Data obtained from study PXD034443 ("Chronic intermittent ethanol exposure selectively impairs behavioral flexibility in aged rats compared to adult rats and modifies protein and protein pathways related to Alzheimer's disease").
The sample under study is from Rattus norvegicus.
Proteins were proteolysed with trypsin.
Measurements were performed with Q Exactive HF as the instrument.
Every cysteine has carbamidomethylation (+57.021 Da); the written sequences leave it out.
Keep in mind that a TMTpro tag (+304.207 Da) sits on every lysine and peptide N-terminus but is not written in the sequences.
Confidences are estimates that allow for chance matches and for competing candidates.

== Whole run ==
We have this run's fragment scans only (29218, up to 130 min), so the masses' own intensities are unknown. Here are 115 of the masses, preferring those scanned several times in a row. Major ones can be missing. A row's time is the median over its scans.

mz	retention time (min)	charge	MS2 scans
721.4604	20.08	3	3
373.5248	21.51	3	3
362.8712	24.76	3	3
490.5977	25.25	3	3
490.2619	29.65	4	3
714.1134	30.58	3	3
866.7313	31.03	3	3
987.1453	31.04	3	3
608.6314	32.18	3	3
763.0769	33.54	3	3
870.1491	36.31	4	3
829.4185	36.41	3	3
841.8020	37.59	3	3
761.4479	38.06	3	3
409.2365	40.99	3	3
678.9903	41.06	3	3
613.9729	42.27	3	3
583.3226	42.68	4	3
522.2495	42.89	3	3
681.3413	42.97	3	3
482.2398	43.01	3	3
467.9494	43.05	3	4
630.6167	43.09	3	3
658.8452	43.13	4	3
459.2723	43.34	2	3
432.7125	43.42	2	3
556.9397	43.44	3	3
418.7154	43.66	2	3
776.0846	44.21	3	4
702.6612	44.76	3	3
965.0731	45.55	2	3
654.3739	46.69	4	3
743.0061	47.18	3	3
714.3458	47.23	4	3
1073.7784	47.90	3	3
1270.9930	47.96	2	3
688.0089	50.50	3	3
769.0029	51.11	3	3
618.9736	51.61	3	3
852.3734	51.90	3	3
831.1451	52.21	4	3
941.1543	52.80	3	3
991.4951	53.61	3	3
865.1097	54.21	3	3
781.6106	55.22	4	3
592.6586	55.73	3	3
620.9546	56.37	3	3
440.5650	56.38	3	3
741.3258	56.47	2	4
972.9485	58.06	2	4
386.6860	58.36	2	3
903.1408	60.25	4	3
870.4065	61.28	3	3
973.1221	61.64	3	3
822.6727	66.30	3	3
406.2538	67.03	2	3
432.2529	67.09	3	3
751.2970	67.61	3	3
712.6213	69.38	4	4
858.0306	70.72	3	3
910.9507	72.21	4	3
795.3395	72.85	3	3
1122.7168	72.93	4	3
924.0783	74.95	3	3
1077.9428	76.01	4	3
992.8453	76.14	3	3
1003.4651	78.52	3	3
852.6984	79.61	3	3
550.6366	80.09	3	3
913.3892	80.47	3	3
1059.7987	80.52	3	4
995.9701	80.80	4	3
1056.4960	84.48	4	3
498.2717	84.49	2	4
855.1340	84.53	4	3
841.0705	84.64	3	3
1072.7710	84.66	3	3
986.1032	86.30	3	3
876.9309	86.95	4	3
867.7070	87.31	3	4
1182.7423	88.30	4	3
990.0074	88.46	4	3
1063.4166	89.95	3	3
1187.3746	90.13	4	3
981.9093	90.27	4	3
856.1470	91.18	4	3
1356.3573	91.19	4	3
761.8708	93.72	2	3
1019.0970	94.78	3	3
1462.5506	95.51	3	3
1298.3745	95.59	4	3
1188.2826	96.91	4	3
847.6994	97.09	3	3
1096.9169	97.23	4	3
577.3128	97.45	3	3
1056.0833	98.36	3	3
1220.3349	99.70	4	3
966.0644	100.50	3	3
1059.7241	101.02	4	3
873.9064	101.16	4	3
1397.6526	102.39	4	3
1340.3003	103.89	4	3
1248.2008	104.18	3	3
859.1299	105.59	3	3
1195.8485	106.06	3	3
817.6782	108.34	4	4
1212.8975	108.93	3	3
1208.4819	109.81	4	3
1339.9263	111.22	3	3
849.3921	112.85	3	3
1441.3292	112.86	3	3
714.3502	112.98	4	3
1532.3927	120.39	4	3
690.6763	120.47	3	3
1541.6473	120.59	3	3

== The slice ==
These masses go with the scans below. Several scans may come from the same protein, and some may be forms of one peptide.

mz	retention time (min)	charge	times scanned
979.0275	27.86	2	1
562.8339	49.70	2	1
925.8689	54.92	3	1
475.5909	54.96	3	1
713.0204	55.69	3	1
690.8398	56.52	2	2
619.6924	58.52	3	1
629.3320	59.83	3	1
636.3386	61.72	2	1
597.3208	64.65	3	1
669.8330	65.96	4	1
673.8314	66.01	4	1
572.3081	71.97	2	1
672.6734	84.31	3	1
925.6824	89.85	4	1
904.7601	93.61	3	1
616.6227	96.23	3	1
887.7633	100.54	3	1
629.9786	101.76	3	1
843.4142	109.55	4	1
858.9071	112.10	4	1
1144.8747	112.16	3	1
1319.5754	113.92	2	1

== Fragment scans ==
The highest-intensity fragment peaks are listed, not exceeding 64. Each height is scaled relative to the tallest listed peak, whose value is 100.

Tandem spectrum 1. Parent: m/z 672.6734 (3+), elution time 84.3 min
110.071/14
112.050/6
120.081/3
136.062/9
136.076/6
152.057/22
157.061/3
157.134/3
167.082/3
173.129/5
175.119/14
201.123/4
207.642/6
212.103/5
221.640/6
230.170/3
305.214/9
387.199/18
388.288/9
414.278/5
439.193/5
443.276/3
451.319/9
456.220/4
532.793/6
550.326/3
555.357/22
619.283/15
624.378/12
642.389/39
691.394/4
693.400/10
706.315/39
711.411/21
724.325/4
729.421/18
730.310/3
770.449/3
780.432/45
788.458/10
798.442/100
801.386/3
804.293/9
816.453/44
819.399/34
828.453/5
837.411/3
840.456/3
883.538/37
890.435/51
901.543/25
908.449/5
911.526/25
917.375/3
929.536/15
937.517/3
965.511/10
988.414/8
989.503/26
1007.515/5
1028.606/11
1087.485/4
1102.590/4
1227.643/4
Top candidate: HLSSSIVAISYS(ph)PDR (near certain, 99%)
Ions assigned: 110.071 is H immonium | 136.076 is Y immonium | 173.129 is LS-CO internal | 175.119 is y1 | 201.123 is LS internal | 221.640 is b1^2+ | 305.214 is cleaved tag | 387.199 is y3 | 414.278 is a1 | 456.220 is y4-H3PO4 | 550.326 is b8^2+ | 555.357 is b2 | 619.283 is y5-H3PO4 | 624.378 is b3-H2O | 642.389 is b3 | 706.315 is y6-H3PO4 | 711.411 is b4-H2O | 729.421 is b4 | 788.458 is a5 | 798.442 is b5-H2O | 804.293 is y6 | 816.453 is b5 | 819.399 is y7-H3PO4 | 890.435 is y8-H3PO4 | 901.543 is a6 | 911.526 is b6-H2O | 917.375 is y7 | 929.536 is b6 | 988.414 is y8 | 989.503 is y9-H3PO4 | 1028.606 is b7 | 1087.485 is y9 | 1102.590 is y10-H3PO4

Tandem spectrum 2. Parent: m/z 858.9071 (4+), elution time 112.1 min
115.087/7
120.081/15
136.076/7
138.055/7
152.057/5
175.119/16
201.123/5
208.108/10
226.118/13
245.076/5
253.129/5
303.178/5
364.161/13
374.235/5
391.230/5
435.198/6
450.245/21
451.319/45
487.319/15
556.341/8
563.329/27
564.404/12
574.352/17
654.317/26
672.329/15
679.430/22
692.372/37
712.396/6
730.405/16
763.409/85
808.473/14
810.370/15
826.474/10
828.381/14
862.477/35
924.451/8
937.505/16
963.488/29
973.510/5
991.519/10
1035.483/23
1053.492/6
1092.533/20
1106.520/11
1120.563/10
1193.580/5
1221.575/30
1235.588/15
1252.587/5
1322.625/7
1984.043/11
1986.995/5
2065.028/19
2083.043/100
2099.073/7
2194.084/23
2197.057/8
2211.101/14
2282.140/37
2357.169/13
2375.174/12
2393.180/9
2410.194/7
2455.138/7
Top candidate: S(ph)LSSS(ph)PQAQPPRPAELSDEEVAELFQR (likely, 75%); or S(ph)LSS(ph)SPQAQPPRPAELSDEEVAELFQR (long shot, 25%)
Ions assigned, assuming the first: 120.081 is F immonium | 175.119 is y1 | 201.123 is LS internal | 226.118 is PQ internal | 245.076 is DE internal | 303.178 is y2 | 450.245 is y3 | 487.319 is b2-H3PO4 | 563.329 is y4 | 574.352 is b3-H3PO4 | 654.317 is b3-H2O | 672.329 is b3 | 692.372 is y5 | 763.409 is y6 | 828.381 is b5-H3PO4 | 862.477 is y7 | 973.510 is y8-H2O | 991.519 is y8 | 1053.492 is b7-H3PO4 | 1120.563 is y9 | 1235.588 is y10 | 1252.587 is b9-H3PO4 | 1322.625 is y11 | 2065.028 is y18-H2O | 2083.043 is y18 | 2194.084 is y19-NH3 | 2211.101 is y19 | 2282.140 is y20 | 2393.180 is y21-NH3 | 2410.194 is y21

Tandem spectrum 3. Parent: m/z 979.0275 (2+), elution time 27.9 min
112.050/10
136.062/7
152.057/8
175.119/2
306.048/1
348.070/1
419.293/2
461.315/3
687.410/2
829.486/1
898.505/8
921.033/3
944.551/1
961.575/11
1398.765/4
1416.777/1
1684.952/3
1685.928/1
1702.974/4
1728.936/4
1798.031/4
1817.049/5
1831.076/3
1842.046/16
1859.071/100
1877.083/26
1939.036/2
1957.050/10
Top candidate: RPEAAS(ph)PQKER (very likely, 90%)
Ions assigned: 175.119 is y1 | 461.315 is b1 | 687.410 is b3 | 829.486 is b5 | 898.505 is b6-H3PO4 | 944.551 is y5-NH3 | 961.575 is y5 | 1398.765 is y10-H3PO4 | 1684.952 is b10-H3PO4 | 1957.050 is parent

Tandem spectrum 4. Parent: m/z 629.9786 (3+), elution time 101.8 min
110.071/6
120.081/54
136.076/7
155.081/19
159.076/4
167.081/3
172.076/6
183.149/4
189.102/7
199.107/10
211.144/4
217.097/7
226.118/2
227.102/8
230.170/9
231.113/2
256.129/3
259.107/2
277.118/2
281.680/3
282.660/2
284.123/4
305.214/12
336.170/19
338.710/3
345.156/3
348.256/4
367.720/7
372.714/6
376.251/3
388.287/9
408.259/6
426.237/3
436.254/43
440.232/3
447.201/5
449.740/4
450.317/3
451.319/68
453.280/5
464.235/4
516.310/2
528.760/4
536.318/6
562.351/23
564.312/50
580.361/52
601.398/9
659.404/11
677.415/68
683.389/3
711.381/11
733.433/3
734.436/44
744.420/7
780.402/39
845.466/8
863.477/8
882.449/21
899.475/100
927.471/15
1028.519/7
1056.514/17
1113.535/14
Top candidate: MQFS(ph)FEGPEK (near certain, 99%)
Ions assigned: 120.081 is F immonium | 155.081 is GP internal | 199.107 is PE-CO internal | 227.102 is PE internal | 259.107 is FE-H2O internal | 277.118 is FE internal | 281.680 is y2-H2O^2+ | 284.123 is EGP internal | 305.214 is cleaved tag | 367.720 is y4^2+ | 408.259 is a1 | 436.254 is b1 | 451.319 is y1 | 536.318 is a2 | 562.351 is y2-H2O | 564.312 is b2 | 580.361 is y2 | 659.404 is y3-H2O | 677.415 is y3 | 683.389 is a3 | 711.381 is b3 | 734.436 is y4 | 780.402 is b4-H3PO4 | 845.466 is y5-H2O | 863.477 is y5 | 927.471 is b5-H3PO4 | 1056.514 is b6-H3PO4 | 1113.535 is b7-H3PO4

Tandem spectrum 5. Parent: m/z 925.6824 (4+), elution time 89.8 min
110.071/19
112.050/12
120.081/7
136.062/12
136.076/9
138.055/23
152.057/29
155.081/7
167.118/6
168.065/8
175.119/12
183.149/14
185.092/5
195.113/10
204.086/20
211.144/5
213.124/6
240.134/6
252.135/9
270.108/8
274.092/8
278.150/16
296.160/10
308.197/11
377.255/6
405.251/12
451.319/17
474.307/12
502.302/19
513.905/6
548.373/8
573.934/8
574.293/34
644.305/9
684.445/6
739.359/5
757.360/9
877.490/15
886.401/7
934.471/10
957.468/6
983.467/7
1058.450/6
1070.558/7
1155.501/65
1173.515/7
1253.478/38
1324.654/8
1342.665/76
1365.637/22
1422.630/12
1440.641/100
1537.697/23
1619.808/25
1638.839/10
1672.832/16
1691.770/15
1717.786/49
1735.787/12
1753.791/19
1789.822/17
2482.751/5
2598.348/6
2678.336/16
Top candidate: RTSLDS(ph)GHSDPPTPPPPLPLPGDEGGS(ph)PASGSR (toss-up, 45%); or RTS(ph)LDSGHSDPPTPPPPLPLPGDEGGS(ph)PASGSR (long shot, 20%); or RT(ph)SLDSGHSDPPTPPPPLPLPGDEGGS(ph)PASGSR (long shot, 10%); or RTSLDSGHS(ph)DPPTPPPPLPLPGDEGGS(ph)PASGSR (long shot, 10%)
Ions assigned, assuming the first: 110.071 is H immonium | 155.081 is PG internal | 167.118 is PP-CO internal | 175.119 is y1 | 183.149 is PL-CO internal | 195.113 is PP internal | 211.144 is PL internal | 270.108 is PGD internal | 278.150 is PPT-H2O internal | 296.160 is PPT internal | 308.197 is PPL internal | 405.251 is PPPL internal | 502.302 is PPPPL internal | 574.293 is y6 | 757.360 is y9-H3PO4 | 886.401 is y10-H3PO4 | 1058.450 is y12-H3PO4 | 1155.501 is y13-H3PO4 | 1253.478 is y13 | 1342.665 is b10-H3PO4 | 1365.637 is y15-H3PO4 | 1422.630 is b10-H2O | 1440.641 is b10 | 1537.697 is b11 | 1672.832 is y18-H3PO4 | 1717.786 is b13-H2O | 1735.787 is b13 | 1753.791 is y18-NH3

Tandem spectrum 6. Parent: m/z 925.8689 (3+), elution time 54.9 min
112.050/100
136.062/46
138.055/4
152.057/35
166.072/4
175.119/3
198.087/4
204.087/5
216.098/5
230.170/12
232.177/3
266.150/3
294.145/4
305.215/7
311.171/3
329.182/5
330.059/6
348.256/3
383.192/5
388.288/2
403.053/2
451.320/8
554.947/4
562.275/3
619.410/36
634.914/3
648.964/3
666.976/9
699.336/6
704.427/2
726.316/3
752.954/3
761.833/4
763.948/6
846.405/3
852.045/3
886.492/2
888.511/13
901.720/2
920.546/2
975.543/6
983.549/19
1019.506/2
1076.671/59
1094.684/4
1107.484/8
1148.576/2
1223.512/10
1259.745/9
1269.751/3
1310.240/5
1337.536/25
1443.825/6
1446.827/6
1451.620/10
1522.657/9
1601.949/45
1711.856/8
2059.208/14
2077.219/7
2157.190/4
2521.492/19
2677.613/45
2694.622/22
Top candidate: AANKT(ph)PPKSPGDPAK (near certain, 99%)
Ions assigned: 305.215 is cleaved tag | 348.256 is a1 | 451.320 is y1 | 619.410 is y3 | 704.427 is y8^2+ | 752.954 is y9^2+ | 852.045 is b8-H3PO4^2+ | 886.492 is PKSPGD internal | 888.511 is y6 | 975.543 is y7 | 1076.671 is b5-H3PO4 | 1601.949 is y10 | 2059.208 is b12-H3PO4 | 2157.190 is b12

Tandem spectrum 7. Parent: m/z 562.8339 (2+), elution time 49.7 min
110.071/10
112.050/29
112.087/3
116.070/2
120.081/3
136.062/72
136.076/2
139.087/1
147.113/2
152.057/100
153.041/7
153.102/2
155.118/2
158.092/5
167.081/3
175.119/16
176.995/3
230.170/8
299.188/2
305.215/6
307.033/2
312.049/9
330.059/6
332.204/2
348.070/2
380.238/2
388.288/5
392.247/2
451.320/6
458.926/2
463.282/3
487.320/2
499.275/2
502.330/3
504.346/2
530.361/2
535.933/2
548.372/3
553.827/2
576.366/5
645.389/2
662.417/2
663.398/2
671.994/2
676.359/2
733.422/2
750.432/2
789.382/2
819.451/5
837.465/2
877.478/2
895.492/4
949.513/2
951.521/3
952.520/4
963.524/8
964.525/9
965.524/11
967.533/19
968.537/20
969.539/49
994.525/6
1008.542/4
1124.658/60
Top candidate: SALSSSLR (very likely, 90%)
Ions assigned: 112.087 is R-NH3 immonium | 158.092 is y1-NH3 | 175.119 is y1 | 305.215 is cleaved tag | 392.247 is b1 | 463.282 is b2 | 548.372 is a3 | 553.827 is parent-H2O^2+ | 576.366 is b3 | 645.389 is b4-H2O | 663.398 is b4 | 733.422 is y7 | 750.432 is b5 | 819.451 is b6-H2O | 837.465 is b6 | 1124.658 is parent

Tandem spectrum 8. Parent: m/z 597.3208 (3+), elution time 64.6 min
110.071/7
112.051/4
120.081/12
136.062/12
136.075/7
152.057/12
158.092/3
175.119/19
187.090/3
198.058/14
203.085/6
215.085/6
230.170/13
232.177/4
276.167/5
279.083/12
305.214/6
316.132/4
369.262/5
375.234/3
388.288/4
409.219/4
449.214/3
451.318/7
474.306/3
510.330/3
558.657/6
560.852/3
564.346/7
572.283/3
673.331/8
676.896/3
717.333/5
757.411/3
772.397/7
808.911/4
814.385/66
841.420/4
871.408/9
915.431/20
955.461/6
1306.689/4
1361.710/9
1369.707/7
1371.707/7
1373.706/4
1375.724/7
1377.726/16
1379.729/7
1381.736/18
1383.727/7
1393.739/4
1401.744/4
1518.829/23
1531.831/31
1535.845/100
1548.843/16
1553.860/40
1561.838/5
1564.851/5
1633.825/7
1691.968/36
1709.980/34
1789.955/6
Top candidate: KNS(ph)VTYSFR (very likely, 90%)
Ions assigned: 120.081 is F immonium | 136.075 is Y immonium | 158.092 is y1-NH3 | 175.119 is y1 | 305.214 is cleaved tag | 369.262 is b1^2+ | 409.219 is y3 | 510.330 is b4-H3PO4^2+ | 560.852 is b5-H3PO4^2+ | 572.283 is y4 | 673.331 is y5 | 772.397 is y6 | 841.420 is y7-H3PO4 | 955.461 is y8-H3PO4 | 1381.736 is b6 | 1789.955 is parent

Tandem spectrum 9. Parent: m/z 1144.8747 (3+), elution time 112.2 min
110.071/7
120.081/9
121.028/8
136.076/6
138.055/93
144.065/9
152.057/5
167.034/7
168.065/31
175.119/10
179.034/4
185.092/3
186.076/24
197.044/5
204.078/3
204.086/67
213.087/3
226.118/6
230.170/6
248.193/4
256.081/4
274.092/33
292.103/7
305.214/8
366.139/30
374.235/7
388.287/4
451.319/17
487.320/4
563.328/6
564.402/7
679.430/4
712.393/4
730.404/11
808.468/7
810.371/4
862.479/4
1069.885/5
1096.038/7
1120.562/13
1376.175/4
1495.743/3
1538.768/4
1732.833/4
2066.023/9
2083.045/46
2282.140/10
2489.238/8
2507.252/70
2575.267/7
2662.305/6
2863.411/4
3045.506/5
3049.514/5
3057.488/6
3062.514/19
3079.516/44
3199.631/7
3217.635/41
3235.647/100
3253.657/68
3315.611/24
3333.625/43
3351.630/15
Top candidate: S(ph)LSSS(ph)PQAQPPRPAELSDEEVAELFQR (likely, 65%); or SLS(ph)SS(ph)PQAQPPRPAELSDEEVAELFQR (long shot, 10%); or SLSS(ph)S(ph)PQAQPPRPAELSDEEVAELFQR (long shot, 5%)
Ions assigned, assuming the first: 120.081 is F immonium | 175.119 is y1 | 305.214 is cleaved tag | 487.320 is b2-H3PO4 | 563.328 is y4 | 862.479 is y7 | 1120.562 is y9 | 1732.833 is y15 | 2066.023 is y18-NH3 | 2083.045 is y18 | 2282.140 is y20 | 2489.238 is y22-H2O | 2507.252 is y22 | 2863.411 is y26-H3PO4

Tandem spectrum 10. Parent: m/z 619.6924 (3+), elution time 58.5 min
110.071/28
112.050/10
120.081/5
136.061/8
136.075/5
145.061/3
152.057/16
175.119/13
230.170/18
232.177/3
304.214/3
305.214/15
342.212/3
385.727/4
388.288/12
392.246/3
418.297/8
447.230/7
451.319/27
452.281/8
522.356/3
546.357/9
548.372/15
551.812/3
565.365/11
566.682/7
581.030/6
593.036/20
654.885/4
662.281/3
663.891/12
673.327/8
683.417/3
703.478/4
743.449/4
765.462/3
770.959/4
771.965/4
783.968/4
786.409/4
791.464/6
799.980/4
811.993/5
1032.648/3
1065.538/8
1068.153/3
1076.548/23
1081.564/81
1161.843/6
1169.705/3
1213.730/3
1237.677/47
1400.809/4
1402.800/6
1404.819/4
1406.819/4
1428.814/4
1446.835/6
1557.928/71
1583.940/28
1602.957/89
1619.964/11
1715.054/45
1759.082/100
Top candidate: LQHSTS(ph)VLRK (toss-up, 40%); or LQHST(ph)SVLRK (toss-up, 40%); or LQHS(ph)TSVLRK (long shot, 10%)
Ions assigned, assuming the first: 110.071 is H immonium | 304.214 is y2^2+ | 305.214 is cleaved tag | 342.212 is b3^2+ | 385.727 is b4^2+ | 418.297 is b1 | 451.319 is y1 | 546.357 is b2 | 654.885 is b9-H3PO4^2+ | 683.417 is b3 | 703.478 is y3-NH3 | 1213.730 is y8-H3PO4

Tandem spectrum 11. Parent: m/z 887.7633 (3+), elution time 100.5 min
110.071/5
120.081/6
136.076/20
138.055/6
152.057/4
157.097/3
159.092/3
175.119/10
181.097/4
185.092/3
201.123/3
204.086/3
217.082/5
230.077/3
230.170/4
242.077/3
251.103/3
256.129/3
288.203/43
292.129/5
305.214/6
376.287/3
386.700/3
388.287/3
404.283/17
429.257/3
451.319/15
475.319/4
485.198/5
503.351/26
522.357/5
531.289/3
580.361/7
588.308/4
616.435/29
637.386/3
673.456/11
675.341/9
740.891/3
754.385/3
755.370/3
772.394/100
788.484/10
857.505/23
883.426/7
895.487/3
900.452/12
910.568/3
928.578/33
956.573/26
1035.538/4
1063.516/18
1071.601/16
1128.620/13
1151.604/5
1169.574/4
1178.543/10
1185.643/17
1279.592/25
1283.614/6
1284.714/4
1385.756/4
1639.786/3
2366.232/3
Top candidate: VVLGDS(ph)VDGGVTDYQPSGGADIR (near certain, 99%)
Ions assigned: 136.076 is Y immonium | 157.097 is GV internal | 175.119 is y1 | 185.092 is PS internal | 201.123 is VT internal | 217.082 is TD internal | 230.077 is DGG internal | 288.203 is y2 | 292.129 is YQ internal | 305.214 is cleaved tag | 376.287 is a1 | 386.700 is y8^2+ | 404.283 is b1 | 485.198 is PSGGAD internal | 503.351 is b2 | 531.289 is y5 | 588.308 is y6 | 616.435 is b3 | 673.456 is b4 | 675.341 is y7 | 754.385 is y8-H2O | 755.370 is y8-NH3 | 772.394 is y8 | 788.484 is b5 | 857.505 is b6-H3PO4 | 883.426 is y9-NH3 | 900.452 is y9 | 956.573 is b7-H3PO4 | 1063.516 is y10 | 1071.601 is b8-H3PO4 | 1128.620 is b9-H3PO4 | 1169.574 is b8 | 1178.543 is y11 | 1185.643 is b10-H3PO4 | 1279.592 is y12 | 1283.614 is b10 | 1284.714 is b11-H3PO4 | 1385.756 is b12-H3PO4

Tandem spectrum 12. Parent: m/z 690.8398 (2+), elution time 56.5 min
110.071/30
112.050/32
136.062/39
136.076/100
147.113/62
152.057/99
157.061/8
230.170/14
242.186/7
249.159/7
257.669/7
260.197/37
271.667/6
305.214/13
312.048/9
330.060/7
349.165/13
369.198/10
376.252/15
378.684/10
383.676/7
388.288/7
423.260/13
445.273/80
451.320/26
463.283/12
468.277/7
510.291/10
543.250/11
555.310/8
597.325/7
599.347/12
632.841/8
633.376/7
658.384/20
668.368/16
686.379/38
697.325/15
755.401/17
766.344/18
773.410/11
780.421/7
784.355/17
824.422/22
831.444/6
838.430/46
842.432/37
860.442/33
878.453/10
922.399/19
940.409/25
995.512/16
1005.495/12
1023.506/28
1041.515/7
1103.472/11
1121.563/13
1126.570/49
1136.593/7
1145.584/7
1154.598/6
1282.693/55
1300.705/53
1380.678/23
Top candidate: YESELS(ph)LR (very likely, 95%)
Ions assigned: 136.076 is Y immonium | 305.214 is cleaved tag | 349.165 is y5^2+ | 383.676 is y6-H2O^2+ | 468.277 is b1 | 597.325 is b2 | 599.347 is y5-H3PO4 | 686.379 is y6-H3PO4 | 697.325 is y5 | 766.344 is y6-H2O | 784.355 is y6 | 995.512 is b6-H3PO4

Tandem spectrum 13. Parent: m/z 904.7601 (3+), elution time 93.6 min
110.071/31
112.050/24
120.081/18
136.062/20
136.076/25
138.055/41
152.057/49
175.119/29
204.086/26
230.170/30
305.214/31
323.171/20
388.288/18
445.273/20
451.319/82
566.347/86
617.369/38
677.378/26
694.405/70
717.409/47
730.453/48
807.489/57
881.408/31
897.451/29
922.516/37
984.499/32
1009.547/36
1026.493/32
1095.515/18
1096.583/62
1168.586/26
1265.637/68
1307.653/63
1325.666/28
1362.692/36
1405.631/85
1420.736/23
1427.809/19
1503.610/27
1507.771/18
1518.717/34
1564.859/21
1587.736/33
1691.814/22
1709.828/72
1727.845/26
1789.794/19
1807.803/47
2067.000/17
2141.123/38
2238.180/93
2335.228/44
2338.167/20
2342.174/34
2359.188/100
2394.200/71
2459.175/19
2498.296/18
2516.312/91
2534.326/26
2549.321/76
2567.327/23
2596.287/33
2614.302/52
Top candidate: SRS(ph)LS(ph)ESYELSSDLQDK (toss-up, 60%); or SRS(ph)LSES(ph)YELSSDLQDK (long shot, 15%); or S(ph)RSLS(ph)ESYELSSDLQDK (long shot, 15%)
Ions assigned, assuming the first: 136.076 is Y immonium | 305.214 is cleaved tag | 451.319 is y1 | 566.347 is y2 | 617.369 is b3-H3PO4 | 677.378 is y3-NH3 | 694.405 is y3 | 730.453 is b4-H3PO4 | 807.489 is y4 | 897.451 is b5-H3PO4 | 922.516 is y5 | 1009.547 is y6 | 1026.493 is b6-H3PO4 | 1096.583 is y7 | 1405.631 is b9-H3PO4 | 1503.610 is b9 | 1518.717 is b10-H3PO4 | 1807.803 is b13-H3PO4

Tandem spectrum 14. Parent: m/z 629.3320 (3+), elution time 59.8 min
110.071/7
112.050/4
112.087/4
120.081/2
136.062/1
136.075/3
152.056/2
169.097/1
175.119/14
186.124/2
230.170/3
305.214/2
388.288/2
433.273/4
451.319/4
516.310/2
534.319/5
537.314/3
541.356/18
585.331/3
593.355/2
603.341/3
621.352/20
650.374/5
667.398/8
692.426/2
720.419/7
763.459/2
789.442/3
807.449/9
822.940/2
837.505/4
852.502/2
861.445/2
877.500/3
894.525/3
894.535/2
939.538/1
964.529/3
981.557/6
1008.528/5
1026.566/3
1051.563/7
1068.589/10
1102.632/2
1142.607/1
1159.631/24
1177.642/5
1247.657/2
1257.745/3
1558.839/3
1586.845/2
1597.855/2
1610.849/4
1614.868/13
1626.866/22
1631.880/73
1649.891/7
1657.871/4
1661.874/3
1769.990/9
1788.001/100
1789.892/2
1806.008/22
Top candidate: GATSVSSGGLGS(ph)PLRR (near certain, 99%)
Ions assigned: 112.087 is R-NH3 immonium | 175.119 is y1 | 305.214 is cleaved tag | 433.273 is b2 | 516.310 is b3-H2O | 534.319 is b3 | 541.356 is y4 | 593.355 is a4 | 603.341 is b4-H2O | 621.352 is b4 | 667.398 is y6-H3PO4 | 692.426 is a5 | 720.419 is b5 | 789.442 is b6-H2O | 807.449 is b6 | 837.505 is y8-H3PO4 | 894.525 is y9-H3PO4 | 981.557 is y10-H3PO4 | 1008.528 is b9 | 1068.589 is y11-H3PO4 | 1247.657 is b12-H3PO4

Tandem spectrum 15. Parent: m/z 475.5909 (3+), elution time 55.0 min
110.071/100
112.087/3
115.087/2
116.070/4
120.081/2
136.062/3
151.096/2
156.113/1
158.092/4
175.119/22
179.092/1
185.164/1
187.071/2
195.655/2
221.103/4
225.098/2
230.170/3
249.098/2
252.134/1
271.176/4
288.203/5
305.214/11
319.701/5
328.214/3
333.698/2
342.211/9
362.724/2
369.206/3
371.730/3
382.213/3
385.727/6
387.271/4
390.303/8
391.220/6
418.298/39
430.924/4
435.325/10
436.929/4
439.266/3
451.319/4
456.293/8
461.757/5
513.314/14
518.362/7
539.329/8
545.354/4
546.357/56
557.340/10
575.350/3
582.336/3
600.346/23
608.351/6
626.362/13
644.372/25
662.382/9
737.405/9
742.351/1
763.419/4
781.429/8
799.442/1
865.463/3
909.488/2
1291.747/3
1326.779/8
Top candidate: LQHSTS(ph)VLR (very likely, 90%); or LQHST(ph)SVLR (long shot, 5%)
Ions assigned, assuming the first: 110.071 is H immonium | 112.087 is R-NH3 immonium | 158.092 is y1-NH3 | 175.119 is y1 | 225.098 is HS internal | 271.176 is y2-NH3 | 288.203 is y2 | 305.214 is cleaved tag | 333.698 is b3-NH3^2+ | 342.211 is b3^2+ | 385.727 is b4^2+ | 387.271 is y3 | 390.303 is a1 | 391.220 is y7-H3PO4^2+ | 418.298 is b1 | 456.293 is y4-H3PO4 | 518.362 is a2 | 546.357 is b2 | 557.340 is y5-H3PO4 | 644.372 is y6-H3PO4 | 742.351 is y6 | 781.429 is y7-H3PO4 | 909.488 is y8-H3PO4

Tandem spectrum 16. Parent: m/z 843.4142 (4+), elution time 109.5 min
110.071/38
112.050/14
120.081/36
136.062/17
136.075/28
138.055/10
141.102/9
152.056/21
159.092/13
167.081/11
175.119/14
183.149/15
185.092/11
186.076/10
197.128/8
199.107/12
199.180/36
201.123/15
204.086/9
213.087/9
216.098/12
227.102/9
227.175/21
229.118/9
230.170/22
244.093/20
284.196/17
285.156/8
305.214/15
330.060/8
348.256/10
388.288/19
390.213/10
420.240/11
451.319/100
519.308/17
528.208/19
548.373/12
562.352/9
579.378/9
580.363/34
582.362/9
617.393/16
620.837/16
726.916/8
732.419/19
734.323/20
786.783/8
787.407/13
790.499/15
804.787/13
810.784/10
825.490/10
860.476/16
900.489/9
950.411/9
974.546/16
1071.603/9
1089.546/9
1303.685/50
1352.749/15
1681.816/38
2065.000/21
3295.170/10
Top candidate: ALQDQVS(ph)SQSADAQEQVEGLLAENNALR selected as M+2 (long shot, 35%); or ALQDQVSS(ph)QSADAQEQVEGLLAENNALR selected as M+2 (long shot, 15%); or ALQDQVSSQS(ph)ADAQEQVEGLLAENNALR selected as M+2 (long shot, 5%)
Ions assigned, assuming the first: 175.119 is y1 | 305.214 is cleaved tag | 348.256 is a1 | 617.393 is b3 | 732.419 is b4 | 787.407 is y7 | 860.476 is b5 | 900.489 is y8

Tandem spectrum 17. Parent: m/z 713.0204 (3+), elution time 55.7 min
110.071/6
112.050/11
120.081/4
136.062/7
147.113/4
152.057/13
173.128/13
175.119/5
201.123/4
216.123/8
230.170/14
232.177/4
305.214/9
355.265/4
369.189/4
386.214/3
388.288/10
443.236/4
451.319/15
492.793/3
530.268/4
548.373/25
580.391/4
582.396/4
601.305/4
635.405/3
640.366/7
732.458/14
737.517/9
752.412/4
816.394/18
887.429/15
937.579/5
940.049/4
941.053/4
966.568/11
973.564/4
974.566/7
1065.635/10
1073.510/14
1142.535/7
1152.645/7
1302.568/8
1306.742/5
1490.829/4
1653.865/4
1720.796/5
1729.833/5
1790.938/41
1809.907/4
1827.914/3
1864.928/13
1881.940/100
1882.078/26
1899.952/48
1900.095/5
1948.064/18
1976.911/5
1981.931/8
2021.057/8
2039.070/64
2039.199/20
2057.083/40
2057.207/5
Top candidate: KCS(ph)WAGSAASGPGGR (near certain, 99%)
Ions assigned: 175.119 is y1 | 305.214 is cleaved tag | 369.189 is y4-NH3 | 386.214 is y4 | 443.236 is y5 | 530.268 is y6 | 601.305 is y7 | 737.517 is b1 | 816.394 is y10 | 887.429 is y11 | 966.568 is b3-H3PO4 | 1073.510 is y12 | 1142.535 is y13-H3PO4 | 1152.645 is b4-H3PO4 | 1302.568 is y14-H3PO4 | 1653.865 is b11-H3PO4

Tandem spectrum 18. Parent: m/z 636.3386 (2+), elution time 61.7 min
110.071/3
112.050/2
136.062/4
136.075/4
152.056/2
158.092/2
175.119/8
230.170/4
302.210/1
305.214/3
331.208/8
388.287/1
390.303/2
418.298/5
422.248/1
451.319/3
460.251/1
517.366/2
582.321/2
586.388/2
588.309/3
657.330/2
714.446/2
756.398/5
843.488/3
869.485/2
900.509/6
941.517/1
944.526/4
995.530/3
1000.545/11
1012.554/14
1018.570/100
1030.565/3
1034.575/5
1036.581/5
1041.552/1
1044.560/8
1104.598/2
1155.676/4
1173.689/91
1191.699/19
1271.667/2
Top candidate: LVS(ph)QEGVR (very likely, 90%)
Ions assigned: 158.092 is y1-NH3 | 175.119 is y1 | 305.214 is cleaved tag | 331.208 is y3 | 390.303 is a1 | 418.298 is b1 | 460.251 is y4 | 517.366 is b2 | 586.388 is b3-H3PO4 | 588.309 is y5 | 657.330 is y6-H3PO4 | 714.446 is b4-H3PO4 | 756.398 is y7-H3PO4 | 843.488 is b5-H3PO4 | 900.509 is b6-H3PO4 | 1271.667 is parent

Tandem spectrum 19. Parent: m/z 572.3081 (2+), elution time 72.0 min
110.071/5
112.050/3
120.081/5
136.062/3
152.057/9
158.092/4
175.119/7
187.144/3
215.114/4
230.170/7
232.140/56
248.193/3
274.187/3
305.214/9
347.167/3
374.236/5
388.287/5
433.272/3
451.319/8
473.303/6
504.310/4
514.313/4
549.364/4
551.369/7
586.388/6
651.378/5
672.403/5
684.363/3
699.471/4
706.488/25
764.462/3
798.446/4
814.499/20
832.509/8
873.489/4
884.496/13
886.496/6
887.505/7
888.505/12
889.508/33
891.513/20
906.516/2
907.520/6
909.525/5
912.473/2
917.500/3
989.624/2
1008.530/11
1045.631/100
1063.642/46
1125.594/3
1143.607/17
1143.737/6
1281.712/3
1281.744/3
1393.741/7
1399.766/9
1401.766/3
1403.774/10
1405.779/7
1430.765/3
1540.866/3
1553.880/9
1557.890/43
Top candidate: S(ph)VILDGR (near certain, 99%)
Ions assigned: 158.092 is y1-NH3 | 175.119 is y1 | 215.114 is y2-NH3 | 232.140 is y2 | 305.214 is cleaved tag | 347.167 is y3 | 473.303 is b2-H3PO4 | 586.388 is b3-H3PO4 | 672.403 is y6 | 684.363 is b3 | 699.471 is b4-H3PO4 | 814.499 is b5-H3PO4 | 912.473 is b5 | 1143.607 is parent

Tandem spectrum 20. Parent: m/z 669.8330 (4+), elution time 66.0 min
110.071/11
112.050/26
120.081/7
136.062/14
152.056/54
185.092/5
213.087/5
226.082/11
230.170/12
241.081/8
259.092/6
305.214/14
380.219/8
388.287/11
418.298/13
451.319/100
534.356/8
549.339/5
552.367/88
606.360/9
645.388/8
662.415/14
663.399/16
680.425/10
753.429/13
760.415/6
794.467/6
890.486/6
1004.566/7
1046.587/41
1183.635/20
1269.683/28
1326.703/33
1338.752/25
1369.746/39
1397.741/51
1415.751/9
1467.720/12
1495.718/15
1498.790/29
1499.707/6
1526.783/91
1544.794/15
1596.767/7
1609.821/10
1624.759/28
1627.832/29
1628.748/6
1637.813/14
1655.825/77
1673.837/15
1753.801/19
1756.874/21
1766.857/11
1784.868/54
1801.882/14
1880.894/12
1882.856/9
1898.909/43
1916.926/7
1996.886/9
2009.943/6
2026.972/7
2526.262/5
Top candidate: IMGFHRPGS(ph)GAEEENQTK (near certain, 99%)
Ions assigned: 110.071 is H immonium | 120.081 is F immonium | 241.081 is EE-H2O internal | 259.092 is EE internal | 305.214 is cleaved tag | 418.298 is b1 | 451.319 is y1 | 534.356 is y2-H2O | 549.339 is b2 | 552.367 is y2 | 606.360 is b3 | 662.415 is y3-H2O | 663.399 is y3-NH3 | 680.425 is y3 | 753.429 is b4 | 794.467 is y4 | 890.486 is b5 | 1046.587 is b6 | 1183.635 is b8-NH3 | 1269.683 is b9-H3PO4 | 1326.703 is b10-H3PO4 | 1397.741 is b11-H3PO4 | 1467.720 is a11 | 1495.718 is b11 | 1526.783 is b12-H3PO4 | 1596.767 is a12 | 1624.759 is b12 | 1655.825 is b13-H3PO4 | 1753.801 is b13 | 1784.868 is b14-H3PO4 | 1882.856 is b14 | 1898.909 is b15-H3PO4 | 1996.886 is b15 | 2026.972 is b16-H3PO4

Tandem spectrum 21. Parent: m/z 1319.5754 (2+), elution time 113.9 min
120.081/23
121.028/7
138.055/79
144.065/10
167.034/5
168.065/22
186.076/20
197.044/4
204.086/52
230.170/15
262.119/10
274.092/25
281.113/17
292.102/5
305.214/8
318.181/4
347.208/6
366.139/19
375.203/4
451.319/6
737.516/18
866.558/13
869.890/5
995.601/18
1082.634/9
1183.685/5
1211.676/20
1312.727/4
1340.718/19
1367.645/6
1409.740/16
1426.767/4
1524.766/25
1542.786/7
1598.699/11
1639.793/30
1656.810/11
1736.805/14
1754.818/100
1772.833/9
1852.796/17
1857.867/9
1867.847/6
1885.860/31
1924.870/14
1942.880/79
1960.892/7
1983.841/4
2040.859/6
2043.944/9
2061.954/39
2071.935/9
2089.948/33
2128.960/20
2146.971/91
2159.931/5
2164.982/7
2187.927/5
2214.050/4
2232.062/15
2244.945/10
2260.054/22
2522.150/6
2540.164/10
Top candidate: KEESEES(ph)DDDMGFGLFD (near certain, 99%)
Ions assigned: 120.081 is F immonium | 262.119 is GFG internal | 281.113 is y2 | 305.214 is cleaved tag | 318.181 is FGL internal | 375.203 is GFGL internal | 737.516 is b1 | 866.558 is b2 | 995.601 is b3 | 1082.634 is b4 | 1183.685 is a5 | 1211.676 is b5 | 1312.727 is a6 | 1340.718 is b6 | 1409.740 is b7-H3PO4 | 1524.766 is b8-H3PO4 | 1639.793 is b9-H3PO4 | 1754.818 is b10-H3PO4 | 1852.796 is b10 | 1885.860 is b11-H3PO4 | 1942.880 is b12-H3PO4 | 1983.841 is b11 | 2040.859 is b12 | 2089.948 is b13-H3PO4 | 2146.971 is b14-H3PO4 | 2159.931 is a13 | 2187.927 is b13 | 2244.945 is b14 | 2260.054 is b15-H3PO4

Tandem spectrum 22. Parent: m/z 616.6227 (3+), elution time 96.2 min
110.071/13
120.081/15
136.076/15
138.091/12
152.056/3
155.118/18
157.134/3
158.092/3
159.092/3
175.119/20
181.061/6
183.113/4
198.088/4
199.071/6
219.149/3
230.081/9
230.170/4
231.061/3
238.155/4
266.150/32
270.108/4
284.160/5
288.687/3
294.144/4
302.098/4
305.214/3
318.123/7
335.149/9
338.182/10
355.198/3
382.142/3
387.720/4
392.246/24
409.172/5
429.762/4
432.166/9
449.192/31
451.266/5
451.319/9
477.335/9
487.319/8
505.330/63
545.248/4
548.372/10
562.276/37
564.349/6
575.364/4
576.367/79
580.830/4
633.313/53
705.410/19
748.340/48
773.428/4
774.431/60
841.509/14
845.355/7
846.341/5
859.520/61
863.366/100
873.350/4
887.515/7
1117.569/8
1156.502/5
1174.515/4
Top candidate: SLAES(ph)IDDALNCR (near certain, 99%)
Ions assigned: 158.092 is y1-NH3 | 175.119 is y1 | 231.061 is DD internal | 302.098 is DDA internal | 305.214 is cleaved tag | 318.123 is y2-NH3 | 335.149 is y2 | 392.246 is b1 | 432.166 is y3-NH3 | 449.192 is y3 | 477.335 is a2 | 487.319 is b2-H2O | 505.330 is b2 | 545.248 is y4-NH3 | 548.372 is a3 | 562.276 is y4 | 576.367 is b3 | 633.313 is y5 | 705.410 is b4 | 748.340 is y6 | 774.431 is b5-H3PO4 | 845.355 is y7-H2O | 846.341 is y7-NH3 | 863.366 is y7 | 887.515 is b6-H3PO4 | 1117.569 is b8-H3PO4 | 1174.515 is y10-H3PO4

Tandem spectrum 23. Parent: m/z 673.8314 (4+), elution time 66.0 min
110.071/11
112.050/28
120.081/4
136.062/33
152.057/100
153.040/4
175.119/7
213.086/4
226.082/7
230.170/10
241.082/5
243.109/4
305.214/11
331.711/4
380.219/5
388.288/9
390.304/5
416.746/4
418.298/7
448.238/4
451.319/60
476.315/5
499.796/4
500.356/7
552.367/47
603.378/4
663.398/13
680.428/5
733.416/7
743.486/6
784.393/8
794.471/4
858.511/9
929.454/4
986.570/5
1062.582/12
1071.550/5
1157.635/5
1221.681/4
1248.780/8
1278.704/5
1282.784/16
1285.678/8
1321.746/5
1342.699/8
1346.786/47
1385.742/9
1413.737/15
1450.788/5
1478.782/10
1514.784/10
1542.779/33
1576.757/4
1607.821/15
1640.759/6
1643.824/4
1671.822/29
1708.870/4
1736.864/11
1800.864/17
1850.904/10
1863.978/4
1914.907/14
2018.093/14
Compared with scan 20, the neutral mass is about 15.99 Da heavier. Recurring here: scan 20's b1, y1, y2, y3 and y4. Moved by the same mass: scan 20's b6 to 1062.582, b12 to 1640.759.
Top candidate: IM(ox)GFHRPGS(ph)GAEEENQTK (near certain, 99%)
Ions assigned: 110.071 is H immonium | 120.081 is F immonium | 305.214 is cleaved tag | 331.711 is y3-H2O^2+ | 390.304 is a1 | 418.298 is b1 | 451.319 is y1 | 552.367 is y2 | 663.398 is y3-NH3 | 680.428 is y3 | 794.471 is y4 | 1062.582 is b6 | 1285.678 is b9-H3PO4 | 1342.699 is b10-H3PO4 | 1413.737 is b11-H3PO4 | 1542.779 is b12-H3PO4 | 1576.757 is b12-CH4SO | 1640.759 is b12 | 1671.822 is b13-H3PO4 | 1800.864 is b14-H3PO4 | 1914.907 is b15-H3PO4

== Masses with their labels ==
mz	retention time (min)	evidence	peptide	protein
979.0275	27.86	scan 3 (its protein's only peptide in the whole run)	RPEAAS(ph)PQKER	Akap5 (rests on one peptide)
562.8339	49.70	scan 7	SALSSSLR	Iqsec1
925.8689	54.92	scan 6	AANKT(ph)PPKSPGDPAK	Tppp
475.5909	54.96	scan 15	LQHSTS(ph)VLR (site uncertain)	Iqsec1
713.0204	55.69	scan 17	KCS(ph)WAGSAASGPGGR	Map7d2
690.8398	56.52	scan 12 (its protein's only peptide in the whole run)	YESELS(ph)LR	Krt40 (or a close relative) (rests on one peptide)
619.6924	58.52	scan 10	LQHSTS(ph)VLRK (site uncertain)	Iqsec1
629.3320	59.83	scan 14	GATSVSSGGLGS(ph)PLRR	Map7d2
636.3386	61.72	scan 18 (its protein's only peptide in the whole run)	LVS(ph)QEGVR	Fhip1b (rests on one peptide)
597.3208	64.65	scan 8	KNS(ph)VTYSFR	Iqsec1
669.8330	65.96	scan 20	IMGFHRPGS(ph)GAEEENQTK	Camlg
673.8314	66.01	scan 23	IM(ox)GFHRPGS(ph)GAEEENQTK	Camlg
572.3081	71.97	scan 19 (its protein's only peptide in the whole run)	S(ph)VILDGR	Arhgap31 (rests on one peptide)
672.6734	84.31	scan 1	HLSSSIVAISYS(ph)PDR	Map7d2
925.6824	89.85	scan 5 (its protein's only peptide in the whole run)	RTSLDS(ph)GHSDPPTPPPPLPLPGDEGGS(ph)PASGSR (site uncertain)	Jph4 (rests on one peptide)
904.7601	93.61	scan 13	SRS(ph)LS(ph)ESYELSSDLQDK (site uncertain)	Iqsec1
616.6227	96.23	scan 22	SLAES(ph)IDDALNCR	Iqsec1
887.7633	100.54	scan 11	VVLGDS(ph)VDGGVTDYQPSGGADIR	Camlg
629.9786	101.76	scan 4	MQFS(ph)FEGPEK	Iqsec1
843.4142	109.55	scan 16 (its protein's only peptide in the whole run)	ALQDQVS(ph)SQSADAQEQVEGLLAENNALR selected as M+2 (only a guess)	Gripap1, if the peptide is right (rests on one peptide)
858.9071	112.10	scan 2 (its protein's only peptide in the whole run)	S(ph)LSSS(ph)PQAQPPRPAELSDEEVAELFQR (site uncertain)	Gripap1 (rests on one peptide)
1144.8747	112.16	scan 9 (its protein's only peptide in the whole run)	S(ph)LSSS(ph)PQAQPPRPAELSDEEVAELFQR (uncertain)	Gripap1, if the peptide is right (rests on one peptide)
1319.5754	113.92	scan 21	KEESEES(ph)DDDMGFGLFD	Rplp2

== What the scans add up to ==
- Scans 1, 14 and 17: 3 peptides of MAP7 domain-containing protein 2 (Map7d2, D4A4L4). These scans cover residues 150-164, 221-235 and 288-303 of its 763 residues.
- Scans 4, 7, 8, 10, 13, 15 and 22: 7 peptides of IQ motif and SEC7 domain-containing protein 1 (Iqsec1, A0A0G2JUG7). These scans cover residues 84-93, 103-119, 177-186, 248-260, 794-802 and 919-926 of its 962 residues.
- Scans 11, 20 and 23: 2 peptides of Guided entry of tail-anchored proteins factor CAMLG (Camlg, Q6DGG9). These scans cover residues 45-62 and 83-105 of its 295 residues.